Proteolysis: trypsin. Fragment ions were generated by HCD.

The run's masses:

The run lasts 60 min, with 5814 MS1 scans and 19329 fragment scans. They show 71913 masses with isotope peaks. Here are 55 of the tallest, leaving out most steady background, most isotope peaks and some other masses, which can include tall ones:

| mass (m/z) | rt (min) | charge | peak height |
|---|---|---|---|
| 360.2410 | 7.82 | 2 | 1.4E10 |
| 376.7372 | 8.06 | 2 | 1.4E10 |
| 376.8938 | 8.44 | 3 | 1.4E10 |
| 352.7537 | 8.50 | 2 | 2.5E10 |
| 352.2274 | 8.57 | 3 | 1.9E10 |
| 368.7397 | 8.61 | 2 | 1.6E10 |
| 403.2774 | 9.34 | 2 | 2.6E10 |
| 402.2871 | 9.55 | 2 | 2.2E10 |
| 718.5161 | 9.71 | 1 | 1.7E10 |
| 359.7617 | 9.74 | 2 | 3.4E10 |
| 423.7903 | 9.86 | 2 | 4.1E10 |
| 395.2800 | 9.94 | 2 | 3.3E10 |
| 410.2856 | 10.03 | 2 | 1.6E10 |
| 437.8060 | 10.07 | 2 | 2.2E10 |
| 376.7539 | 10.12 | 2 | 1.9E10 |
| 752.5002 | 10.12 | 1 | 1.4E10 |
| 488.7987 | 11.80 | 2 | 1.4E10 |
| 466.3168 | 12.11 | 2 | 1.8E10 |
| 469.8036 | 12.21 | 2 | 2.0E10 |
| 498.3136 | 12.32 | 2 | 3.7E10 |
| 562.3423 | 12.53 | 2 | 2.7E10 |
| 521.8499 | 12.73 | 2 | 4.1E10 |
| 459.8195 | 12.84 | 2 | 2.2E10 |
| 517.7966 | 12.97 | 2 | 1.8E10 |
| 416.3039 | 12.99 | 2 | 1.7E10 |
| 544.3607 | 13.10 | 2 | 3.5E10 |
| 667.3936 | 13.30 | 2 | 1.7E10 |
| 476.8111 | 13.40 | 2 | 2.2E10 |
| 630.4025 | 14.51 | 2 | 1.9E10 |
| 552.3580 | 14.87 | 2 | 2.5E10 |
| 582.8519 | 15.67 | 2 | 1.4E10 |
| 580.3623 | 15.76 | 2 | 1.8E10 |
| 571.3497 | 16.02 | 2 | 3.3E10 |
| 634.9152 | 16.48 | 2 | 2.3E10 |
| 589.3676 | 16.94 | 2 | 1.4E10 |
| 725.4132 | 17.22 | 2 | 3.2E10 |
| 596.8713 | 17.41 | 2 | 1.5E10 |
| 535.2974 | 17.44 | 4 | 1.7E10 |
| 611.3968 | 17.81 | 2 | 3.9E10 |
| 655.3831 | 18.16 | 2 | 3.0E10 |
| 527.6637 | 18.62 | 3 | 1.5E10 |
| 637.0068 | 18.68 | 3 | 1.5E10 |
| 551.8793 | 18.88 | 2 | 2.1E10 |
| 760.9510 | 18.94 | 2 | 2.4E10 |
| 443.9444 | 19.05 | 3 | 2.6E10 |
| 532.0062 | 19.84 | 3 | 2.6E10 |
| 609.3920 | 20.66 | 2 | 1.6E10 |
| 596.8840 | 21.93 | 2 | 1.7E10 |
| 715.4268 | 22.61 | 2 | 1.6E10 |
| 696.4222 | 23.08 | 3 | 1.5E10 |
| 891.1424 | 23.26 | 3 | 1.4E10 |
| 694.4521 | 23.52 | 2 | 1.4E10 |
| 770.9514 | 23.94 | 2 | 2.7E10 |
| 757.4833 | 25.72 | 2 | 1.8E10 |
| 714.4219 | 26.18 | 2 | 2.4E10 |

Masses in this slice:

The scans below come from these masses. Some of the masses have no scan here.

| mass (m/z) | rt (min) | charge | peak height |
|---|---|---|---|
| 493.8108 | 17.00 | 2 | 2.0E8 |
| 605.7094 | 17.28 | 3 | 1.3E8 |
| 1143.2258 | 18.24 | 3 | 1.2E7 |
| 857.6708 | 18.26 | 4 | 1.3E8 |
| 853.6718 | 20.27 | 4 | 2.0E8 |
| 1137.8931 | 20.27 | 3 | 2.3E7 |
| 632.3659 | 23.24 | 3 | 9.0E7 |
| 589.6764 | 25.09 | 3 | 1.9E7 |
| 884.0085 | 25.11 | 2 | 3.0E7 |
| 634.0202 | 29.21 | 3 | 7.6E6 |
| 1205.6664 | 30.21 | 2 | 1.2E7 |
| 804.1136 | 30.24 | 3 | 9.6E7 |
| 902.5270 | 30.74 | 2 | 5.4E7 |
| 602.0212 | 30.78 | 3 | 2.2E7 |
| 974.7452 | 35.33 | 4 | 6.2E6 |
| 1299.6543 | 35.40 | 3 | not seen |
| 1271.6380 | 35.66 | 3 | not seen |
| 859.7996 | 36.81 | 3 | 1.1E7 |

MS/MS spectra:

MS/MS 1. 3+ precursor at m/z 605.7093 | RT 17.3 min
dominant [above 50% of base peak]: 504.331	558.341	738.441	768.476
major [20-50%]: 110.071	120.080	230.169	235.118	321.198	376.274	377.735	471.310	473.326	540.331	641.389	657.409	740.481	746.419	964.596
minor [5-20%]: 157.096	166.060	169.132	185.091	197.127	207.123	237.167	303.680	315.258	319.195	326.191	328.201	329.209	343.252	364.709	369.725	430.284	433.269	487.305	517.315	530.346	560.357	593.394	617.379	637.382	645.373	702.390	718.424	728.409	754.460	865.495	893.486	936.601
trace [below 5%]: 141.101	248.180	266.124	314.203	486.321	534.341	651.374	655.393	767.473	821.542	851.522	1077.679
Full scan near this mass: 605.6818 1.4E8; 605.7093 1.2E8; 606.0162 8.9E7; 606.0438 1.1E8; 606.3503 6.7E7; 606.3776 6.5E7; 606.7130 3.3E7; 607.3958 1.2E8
Peak labels: 110.07 imm. H, 157.10 internal-SP-28, 169.13 internal-PV-28, 185.09 internal-SP, 197.13 internal-PV, 207.12 internal-PH-28, 230.17 tag ion, 235.12 internal-PH, 266.12 internal-HQ, 315.26 a1, 321.20 y3^2, 343.25 b1, 369.73 y4^2, 376.27 y1, 471.31 b2, 486.32 y2-18, 487.31 y2-17, 504.33 y2, 530.35 a3, 540.33 b3-18, 558.34 b3, 637.38 b4-18, 641.39 y3, 655.39 b4, 738.44 y4, 740.48 a5, 768.48 b5, 851.52 y5, 936.60 a7, 964.60 b7, 1077.68 b8
Proposed peptide: [TMT6plex]-IQSPLPVIPHQK[TMT6plex]
Confidence: near certain

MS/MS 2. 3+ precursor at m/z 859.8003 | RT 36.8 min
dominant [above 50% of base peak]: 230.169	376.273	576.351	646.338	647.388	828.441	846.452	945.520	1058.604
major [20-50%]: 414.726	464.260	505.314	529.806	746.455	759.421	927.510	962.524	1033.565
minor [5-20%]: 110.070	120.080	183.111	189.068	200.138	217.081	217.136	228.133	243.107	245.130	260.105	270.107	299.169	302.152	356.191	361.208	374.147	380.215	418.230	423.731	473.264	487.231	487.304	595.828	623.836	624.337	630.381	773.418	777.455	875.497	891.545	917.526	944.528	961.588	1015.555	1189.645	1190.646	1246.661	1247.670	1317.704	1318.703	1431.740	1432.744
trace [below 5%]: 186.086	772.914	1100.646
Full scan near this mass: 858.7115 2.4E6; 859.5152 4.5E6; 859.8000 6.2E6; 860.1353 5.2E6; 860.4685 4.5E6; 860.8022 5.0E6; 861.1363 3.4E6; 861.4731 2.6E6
Peak labels: 186.09 internal-AN, 189.07 internal-MG, 200.14 internal-NI-28, 217.08 internal-SE, 217.14 internal-LM-28, 228.13 internal-NI, 230.17 tag ion, 243.11 internal-GAN, 245.13 internal-LM, 260.11 internal-MGA, 299.17 internal-ANI, 302.15 internal-LMG, 356.19 internal-GANI, 361.21 b1, 374.15 internal-MGAN, 376.27 y1, 418.23 b2, 487.30 y2-18, 505.31 y2, 576.35 y3, 646.34 b4, 647.39 y4, 746.46 y5, 759.42 b5, 828.44 b6-18, 846.45 b6, 875.50 y6, 917.53 a7, 927.51 b7-18, 945.52 b7, 962.52 y7, 1015.56 y8-18, 1033.57 y8, 1058.60 b8, 1189.65 b9, 1190.65 b9 isotope, 1246.66 b10, 1247.67 b10 isotope, 1317.70 b11, 1318.70 b11 isotope, 1431.74 b12
Proposed peptide: [TMT6plex]-MGIDISVLMGANIASEVAAEK[TMT6plex]
Confidence: near certain

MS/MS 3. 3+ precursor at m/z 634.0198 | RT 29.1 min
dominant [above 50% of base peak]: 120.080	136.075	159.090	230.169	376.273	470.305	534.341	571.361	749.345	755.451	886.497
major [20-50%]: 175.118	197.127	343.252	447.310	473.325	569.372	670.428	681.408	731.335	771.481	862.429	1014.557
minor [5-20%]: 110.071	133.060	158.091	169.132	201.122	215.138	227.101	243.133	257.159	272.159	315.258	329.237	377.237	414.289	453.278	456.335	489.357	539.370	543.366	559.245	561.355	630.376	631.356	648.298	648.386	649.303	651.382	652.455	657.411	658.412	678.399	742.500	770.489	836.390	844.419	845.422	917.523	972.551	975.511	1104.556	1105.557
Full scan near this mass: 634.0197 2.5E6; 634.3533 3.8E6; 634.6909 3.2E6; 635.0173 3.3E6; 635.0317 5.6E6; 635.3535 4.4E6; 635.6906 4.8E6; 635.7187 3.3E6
Peak labels: 158.09 y1-17, 159.09 imm. W, 175.12 y1, 230.17 tag ion, 257.16 y2-17, 315.26 a1, 343.25 b1, 453.28 y4-17, 456.34 b2, 470.31 y4, 543.37 a3, 569.37 y5, 571.36 b3, 670.43 b4, 755.45 y6, 771.48 b5, 886.50 b6, 1014.56 b7
Proposed peptide: [TMT6plex]-ILDVTDQMWVPVVR
Confidence: near certain

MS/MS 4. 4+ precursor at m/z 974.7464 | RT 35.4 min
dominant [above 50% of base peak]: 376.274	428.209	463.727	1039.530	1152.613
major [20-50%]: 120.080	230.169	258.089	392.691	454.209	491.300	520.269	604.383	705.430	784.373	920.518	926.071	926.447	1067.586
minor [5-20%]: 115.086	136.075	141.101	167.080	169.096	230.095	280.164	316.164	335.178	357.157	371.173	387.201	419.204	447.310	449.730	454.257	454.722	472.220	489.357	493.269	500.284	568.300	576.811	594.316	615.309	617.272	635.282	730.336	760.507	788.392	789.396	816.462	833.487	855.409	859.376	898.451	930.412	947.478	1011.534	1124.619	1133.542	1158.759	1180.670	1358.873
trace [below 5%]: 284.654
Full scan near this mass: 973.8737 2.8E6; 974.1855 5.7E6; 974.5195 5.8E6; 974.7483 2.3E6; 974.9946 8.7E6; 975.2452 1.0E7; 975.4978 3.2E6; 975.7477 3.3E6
Peak labels: 120.08 imm. F, 136.08 imm. Y, 141.10 internal-PA-28, 169.10 internal-PA, 230.10 internal-PC[Carbamidomethyl]-28, 230.17 tag ion, 258.09 internal-PC[Carbamidomethyl], 284.65 b3^2, 316.16 internal-PAF, 335.18 b4^2, 371.17 internal-LPC[Carbamidomethyl], 376.27 y1, 387.20 internal-PAFA, 392.69 b5^2, 419.20 b6-18^2, 428.21 b6^2, 454.26 b2, 454.72 b7-18^2, 463.73 b7^2, 472.22 internal-PC[Carbamidomethyl]IT, 491.30 y2, 500.28 internal-PAFAL, 520.27 b8^2, 568.30 b3, 576.81 b9^2, 604.38 y3, 615.31 internal-PAFALD, 635.28 internal-PC[Carbamidomethyl]ITY, 705.43 y4, 784.37 b5, 816.46 y5-17, 833.49 y5, 855.41 b6, 898.45 a7, 920.52 y6, 926.45 b7, 1011.53 a8, 1039.53 b8, 1067.59 y7, 1124.62 a9, 1152.61 b9, 1180.67 y8
Proposed peptide: [TMT6plex]-SHNTDAALLPC[Carbamidomethyl]ITYPAFALDDEALFSQTLDK[TMT6plex]
Confidence: near certain

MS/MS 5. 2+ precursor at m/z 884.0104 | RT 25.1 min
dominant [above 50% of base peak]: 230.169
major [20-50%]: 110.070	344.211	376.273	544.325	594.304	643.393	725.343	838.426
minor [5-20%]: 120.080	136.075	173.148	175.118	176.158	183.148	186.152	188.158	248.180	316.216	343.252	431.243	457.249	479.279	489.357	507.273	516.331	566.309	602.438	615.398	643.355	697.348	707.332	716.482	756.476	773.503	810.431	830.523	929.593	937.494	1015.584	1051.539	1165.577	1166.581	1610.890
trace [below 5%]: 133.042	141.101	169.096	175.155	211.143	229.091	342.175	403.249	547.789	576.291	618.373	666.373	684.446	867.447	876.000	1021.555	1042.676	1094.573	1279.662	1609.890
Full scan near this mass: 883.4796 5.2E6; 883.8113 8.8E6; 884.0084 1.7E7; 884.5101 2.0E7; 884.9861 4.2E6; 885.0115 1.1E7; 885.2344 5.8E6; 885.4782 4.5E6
Peak labels: 136.08 imm. Y, 229.09 internal-NN, 230.17 tag ion, 316.22 a1, 342.18 internal-NNL, 344.21 b1, 376.27 y1, 479.28 a2, 489.36 y2, 507.27 b2, 566.31 a3, 576.29 b3-18, 594.30 b3, 602.44 y3, 697.35 a4, 707.33 b4-18, 716.48 y4, 725.34 b4, 810.43 a5, 830.52 y5, 838.43 b5, 929.59 y6, 937.49 b6, 1042.68 y7, 1051.54 b7, 1165.58 b8, 1166.58 b8 isotope
Proposed peptide: [TMT6plex]-NYSMIVNNLLK[TMT6plex]
Confidence: near certain

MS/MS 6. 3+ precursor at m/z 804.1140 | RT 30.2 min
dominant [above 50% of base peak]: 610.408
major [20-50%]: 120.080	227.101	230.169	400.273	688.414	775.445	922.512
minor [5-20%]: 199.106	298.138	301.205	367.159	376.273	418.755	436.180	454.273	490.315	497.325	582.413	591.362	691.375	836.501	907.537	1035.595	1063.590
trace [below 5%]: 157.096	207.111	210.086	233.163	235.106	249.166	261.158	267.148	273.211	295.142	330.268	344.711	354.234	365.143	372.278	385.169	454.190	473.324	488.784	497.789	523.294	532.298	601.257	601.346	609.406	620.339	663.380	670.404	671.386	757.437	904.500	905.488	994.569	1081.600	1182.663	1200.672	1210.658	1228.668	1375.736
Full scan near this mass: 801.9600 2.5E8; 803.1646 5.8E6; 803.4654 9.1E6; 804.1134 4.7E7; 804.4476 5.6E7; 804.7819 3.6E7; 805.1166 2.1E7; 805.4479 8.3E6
Peak labels: 120.08 imm. F, 199.11 internal-PT, 207.11 internal-SF-28, 227.10 internal-PE, 230.17 tag ion, 233.16 internal-FI-28, 235.11 internal-SF, 261.16 internal-FI, 267.15 internal-FF-28, 273.21 a1, 295.14 internal-FF, 298.14 internal-PEA, 301.21 b1, 344.71 y4^2, 372.28 a2, 376.27 y1, 385.17 internal-PEAS, 400.27 b2, 490.32 y2, 497.33 b3, 582.41 a4, 591.36 y3, 610.41 b4, 670.40 y4-18, 671.39 y4-17, 688.41 y4, 757.44 y5-18, 775.45 y5, 836.50 b6, 904.50 y6-18, 905.49 y6-17, 907.54 b7, 922.51 y6, 994.57 b8, 1035.60 y7, 1063.59 b9-18, 1081.60 b9, 1182.66 y8, 1200.67 a10, 1210.66 b10-18, 1228.67 b10, 1375.74 b11
Proposed peptide: [TMT6plex]-AVPIPEASSFFIFSPTNK[TMT6plex]
Confidence: near certain

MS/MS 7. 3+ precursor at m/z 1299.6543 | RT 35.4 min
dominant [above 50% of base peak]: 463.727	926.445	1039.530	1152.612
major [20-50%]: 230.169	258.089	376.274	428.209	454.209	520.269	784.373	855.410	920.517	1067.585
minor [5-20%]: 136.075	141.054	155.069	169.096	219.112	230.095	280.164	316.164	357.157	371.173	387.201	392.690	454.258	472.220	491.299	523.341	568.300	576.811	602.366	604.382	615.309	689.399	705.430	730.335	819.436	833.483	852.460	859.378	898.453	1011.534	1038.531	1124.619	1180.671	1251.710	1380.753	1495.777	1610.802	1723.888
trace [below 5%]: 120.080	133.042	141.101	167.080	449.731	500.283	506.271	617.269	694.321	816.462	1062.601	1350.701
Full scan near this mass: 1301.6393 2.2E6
Peak labels: 120.08 imm. F, 133.04 imm. C(cam), 136.08 imm. Y, 141.10 internal-PA-28, 169.10 internal-PA, 219.11 internal-AF, 230.10 internal-PC[Carbamidomethyl]-28, 230.17 tag ion, 258.09 internal-PC[Carbamidomethyl], 316.16 internal-PAF, 371.17 internal-LPC[Carbamidomethyl], 376.27 y1, 387.20 internal-PAFA, 392.69 b5^2, 428.21 b6^2, 454.26 b2, 463.73 b7^2, 472.22 internal-PC[Carbamidomethyl]IT, 491.30 y2, 500.28 internal-PAFAL, 520.27 b8^2, 568.30 b3, 576.81 b9^2, 604.38 y3, 615.31 internal-PAFALD, 705.43 y4, 784.37 b5, 816.46 y5-17, 833.48 y5, 855.41 b6, 898.45 a7, 920.52 y6, 926.45 b7, 1011.53 a8, 1039.53 b8, 1067.59 y7, 1124.62 a9, 1152.61 b9, 1180.67 y8, 1251.71 y9, 1380.75 y10, 1495.78 y11, 1610.80 y12, 1723.89 y13
Proposed peptide: [TMT6plex]-SHNTDAALLPC[Carbamidomethyl]ITYPAFALDDEALFSQTLDK[TMT6plex] as its M+1 isotope
Confidence: near certain

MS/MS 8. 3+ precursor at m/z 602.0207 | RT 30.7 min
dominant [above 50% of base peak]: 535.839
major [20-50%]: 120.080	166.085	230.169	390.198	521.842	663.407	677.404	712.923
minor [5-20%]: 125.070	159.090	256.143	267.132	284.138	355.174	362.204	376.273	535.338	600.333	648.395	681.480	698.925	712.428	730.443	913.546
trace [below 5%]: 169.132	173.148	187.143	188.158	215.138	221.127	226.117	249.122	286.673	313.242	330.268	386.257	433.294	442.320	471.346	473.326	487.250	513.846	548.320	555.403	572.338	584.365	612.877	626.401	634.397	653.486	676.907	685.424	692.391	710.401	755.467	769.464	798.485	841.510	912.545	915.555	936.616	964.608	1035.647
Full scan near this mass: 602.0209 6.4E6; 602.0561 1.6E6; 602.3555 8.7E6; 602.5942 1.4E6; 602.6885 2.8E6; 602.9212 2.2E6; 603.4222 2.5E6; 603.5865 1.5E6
Peak labels: 120.08 imm. F, 159.09 imm. W, 166.09 y1, 187.14 internal-LT-28, 215.14 internal-LT, 230.17 tag ion, 249.12 y2-18, 256.14 internal-PW-28, 267.13 y2, 284.14 internal-PW, 355.17 internal-PWA, 362.20 a1, 390.20 b1, 471.35 internal-LK[TMT6plex], 487.25 b2, 535.84 b5^2, 572.34 a3, 584.37 b6^2, 600.33 b3, 677.40 b7^2, 681.48 internal-PLLK[TMT6plex], 698.93 y10-18^2, 712.43 internal-K[TMT6plex]PWA, 712.92 b8^2, 769.46 b9^2, 964.61 internal-PLLK[TMT6plex]PW
Proposed peptide: [TMT6plex]-C[Carbamidomethyl]PLLK[TMT6plex]PWALTF
Confidence: near certain

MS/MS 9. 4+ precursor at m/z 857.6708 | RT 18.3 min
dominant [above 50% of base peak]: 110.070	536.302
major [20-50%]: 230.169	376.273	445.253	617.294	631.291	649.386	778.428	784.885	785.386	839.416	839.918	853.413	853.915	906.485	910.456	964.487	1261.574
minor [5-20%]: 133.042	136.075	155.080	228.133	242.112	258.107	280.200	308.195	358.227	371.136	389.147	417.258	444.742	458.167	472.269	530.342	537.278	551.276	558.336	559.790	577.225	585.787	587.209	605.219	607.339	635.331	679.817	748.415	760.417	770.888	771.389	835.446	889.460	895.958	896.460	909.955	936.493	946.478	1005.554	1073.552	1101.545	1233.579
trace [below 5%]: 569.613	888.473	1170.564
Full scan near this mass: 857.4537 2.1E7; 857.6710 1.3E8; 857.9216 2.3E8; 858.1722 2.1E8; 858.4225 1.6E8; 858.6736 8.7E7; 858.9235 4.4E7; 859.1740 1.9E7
Peak labels: 110.07 imm. H, 133.04 imm. C(cam), 136.08 imm. Y, 155.08 internal-PG, 228.13 internal-VQ, 230.17 tag ion, 242.11 internal-PGS, 258.11 internal-QE, 308.20 internal-PPL, 358.23 b1, 376.27 y1, 389.15 internal-PGSM[Oxidation], 444.74 y5-18^2, 445.25 internal-PPLH, 472.27 b2, 536.30 y2, 551.28 b7^2, 558.34 internal-PPLHI, 605.22 internal-PGSM[Oxidation]SE, 607.34 a3, 631.29 b8^2, 635.33 b3, 649.39 y3, 679.82 b9^2, 748.42 b4, 760.42 y4-18, 778.43 y4, 784.89 b11^2, 785.39 b11^2 isotope, 835.45 b5, 853.41 b12^2, 853.92 b12^2 isotope, 888.47 y5-18, 889.46 y5-17, 906.49 y5, 909.96 b13^2, 910.46 b13^2 isotope, 936.49 a6, 946.48 b6-18, 964.49 b6, 1005.55 y6, 1073.55 a7, 1101.55 b7, 1233.58 a8, 1261.57 b8
Proposed peptide: [TMT6plex]-QNYLSEHC[Carbamidomethyl]PPLHIPGSM[Oxidation]SEVQELC[Carbamidomethyl]K[TMT6plex]
Confidence: near certain

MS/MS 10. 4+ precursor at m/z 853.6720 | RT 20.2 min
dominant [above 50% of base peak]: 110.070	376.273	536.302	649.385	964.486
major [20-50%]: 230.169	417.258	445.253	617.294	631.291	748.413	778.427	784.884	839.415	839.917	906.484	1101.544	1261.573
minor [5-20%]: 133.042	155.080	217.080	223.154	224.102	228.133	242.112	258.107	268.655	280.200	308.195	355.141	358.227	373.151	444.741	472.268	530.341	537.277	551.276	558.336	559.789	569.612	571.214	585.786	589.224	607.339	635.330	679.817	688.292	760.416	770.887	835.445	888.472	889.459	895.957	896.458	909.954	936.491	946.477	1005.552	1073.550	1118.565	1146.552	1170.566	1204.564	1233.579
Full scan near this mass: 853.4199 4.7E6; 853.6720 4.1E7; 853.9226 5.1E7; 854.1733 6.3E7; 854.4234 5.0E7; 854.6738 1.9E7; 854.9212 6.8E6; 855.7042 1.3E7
Against scan 9, the neutral mass is about 16.00 Da lighter. The peaks in common include that scan's b11^2, b13^2, y1, y2, y3, y4, y5 and y6.
Peak labels: 110.07 imm. H, 133.04 imm. C(cam), 155.08 internal-PG, 217.08 internal-SE, 224.10 internal-PGS-18, 228.13 internal-VQ, 230.17 tag ion, 242.11 internal-PGS, 258.11 internal-QE, 268.66 y2^2, 308.20 internal-PPL, 355.14 internal-C[Carbamidomethyl]PP, 358.23 b1, 373.15 internal-PGSM, 376.27 y1, 444.74 y5-18^2, 445.25 internal-PPLH, 472.27 b2, 536.30 y2, 551.28 b7^2, 558.34 internal-PPLHI, 589.22 internal-PGSMSE, 607.34 a3, 631.29 b8^2, 635.33 b3, 649.39 y3, 679.82 b9^2, 748.41 b4, 760.42 y4-18, 778.43 y4, 784.88 b11^2, 835.45 b5, 888.47 y5-18, 889.46 y5-17, 906.48 y5, 909.95 b13^2, 936.49 a6, 946.48 b6-18, 964.49 b6, 1005.55 y6, 1073.55 a7, 1101.54 b7, 1233.58 a8, 1261.57 b8
Proposed peptide: [TMT6plex]-QNYLSEHC[Carbamidomethyl]PPLHIPGSMSEVQELC[Carbamidomethyl]K[TMT6plex]
Confidence: near certain

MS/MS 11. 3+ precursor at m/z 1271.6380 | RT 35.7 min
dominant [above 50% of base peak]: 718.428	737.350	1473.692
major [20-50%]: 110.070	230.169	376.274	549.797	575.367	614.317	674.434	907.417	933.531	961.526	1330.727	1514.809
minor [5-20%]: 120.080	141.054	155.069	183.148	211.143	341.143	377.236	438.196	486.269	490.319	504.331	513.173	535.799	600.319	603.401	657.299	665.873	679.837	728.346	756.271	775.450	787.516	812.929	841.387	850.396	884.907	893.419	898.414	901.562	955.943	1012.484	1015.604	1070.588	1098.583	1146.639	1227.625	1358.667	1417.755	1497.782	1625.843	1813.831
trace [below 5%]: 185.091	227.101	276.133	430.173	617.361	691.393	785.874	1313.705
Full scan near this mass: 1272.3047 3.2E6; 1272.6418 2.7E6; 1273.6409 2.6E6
Peak labels: 110.07 imm. H, 120.08 imm. F, 183.15 internal-PL-28, 185.09 internal-PS, 211.14 internal-PL, 227.10 internal-PE, 230.17 tag ion, 276.13 internal-FQ, 341.14 internal-PEN, 376.27 y1, 377.24 b1, 430.17 internal-PSMN, 438.20 internal-PENP, 486.27 internal-PLFQ, 490.32 b2, 504.33 y2, 513.17 internal-HEMD, 549.80 b7^2, 575.37 y3, 603.40 b3, 614.32 b8^2, 657.30 internal-PSMNNL, 665.87 y10^2, 674.43 y4, 679.84 b9^2, 718.43 b4, 728.35 b10-18^2, 737.35 b10^2, 775.45 b5, 785.87 b11^2, 787.52 y5, 812.93 y13-18^2, 841.39 b12-18^2, 850.40 b12^2, 898.41 b13-18^2, 901.56 y6, 907.42 b13^2, 933.53 a6, 955.94 b14^2, 961.53 b6, 1012.48 b15^2, 1015.60 y7, 1070.59 a7, 1098.58 b7, 1146.64 y8, 1227.63 b8, 1313.71 y10-17, 1330.73 y10, 1358.67 b9, 1417.76 y11, 1473.69 b10, 1497.78 y12-17, 1514.81 y12, 1625.84 y13-17, 1813.83 b13
Proposed peptide: [TMT6plex]-FILDGWHEMDPENPLFQPSPSMNNLVAQK[TMT6plex]
Confidence: near certain

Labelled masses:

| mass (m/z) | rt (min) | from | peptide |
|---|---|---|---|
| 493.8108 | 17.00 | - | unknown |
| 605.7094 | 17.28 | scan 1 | [TMT6plex]-IQSPLPVIPHQK[TMT6plex] |
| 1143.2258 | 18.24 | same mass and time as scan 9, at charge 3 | [TMT6plex]-QNYLSEHC[Carbamidomethyl]PPLHIPGSM[Oxidation]SEVQELC[Carbamidomethyl]K[TMT6plex] |
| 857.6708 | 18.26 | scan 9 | [TMT6plex]-QNYLSEHC[Carbamidomethyl]PPLHIPGSM[Oxidation]SEVQELC[Carbamidomethyl]K[TMT6plex] |
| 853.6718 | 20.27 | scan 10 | [TMT6plex]-QNYLSEHC[Carbamidomethyl]PPLHIPGSMSEVQELC[Carbamidomethyl]K[TMT6plex] |
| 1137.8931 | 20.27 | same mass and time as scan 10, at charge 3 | [TMT6plex]-QNYLSEHC[Carbamidomethyl]PPLHIPGSMSEVQELC[Carbamidomethyl]K[TMT6plex] |
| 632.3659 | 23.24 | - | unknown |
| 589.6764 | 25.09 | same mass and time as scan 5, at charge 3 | [TMT6plex]-NYSMIVNNLLK[TMT6plex] |
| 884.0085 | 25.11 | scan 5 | [TMT6plex]-NYSMIVNNLLK[TMT6plex] |
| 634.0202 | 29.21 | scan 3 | [TMT6plex]-ILDVTDQMWVPVVR |
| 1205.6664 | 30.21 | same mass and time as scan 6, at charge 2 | [TMT6plex]-AVPIPEASSFFIFSPTNK[TMT6plex] |
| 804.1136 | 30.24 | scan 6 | [TMT6plex]-AVPIPEASSFFIFSPTNK[TMT6plex] |
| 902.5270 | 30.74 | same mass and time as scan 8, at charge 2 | [TMT6plex]-C[Carbamidomethyl]PLLK[TMT6plex]PWALTF |
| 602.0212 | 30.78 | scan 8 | [TMT6plex]-C[Carbamidomethyl]PLLK[TMT6plex]PWALTF |
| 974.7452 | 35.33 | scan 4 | [TMT6plex]-SHNTDAALLPC[Carbamidomethyl]ITYPAFALDDEALFSQTLDK[TMT6plex] |
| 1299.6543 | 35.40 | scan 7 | [TMT6plex]-SHNTDAALLPC[Carbamidomethyl]ITYPAFALDDEALFSQTLDK[TMT6plex] as its M+1 isotope |
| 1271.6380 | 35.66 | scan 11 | [TMT6plex]-FILDGWHEMDPENPLFQPSPSMNNLVAQK[TMT6plex] |
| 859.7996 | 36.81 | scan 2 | [TMT6plex]-MGIDISVLMGANIASEVAAEK[TMT6plex] |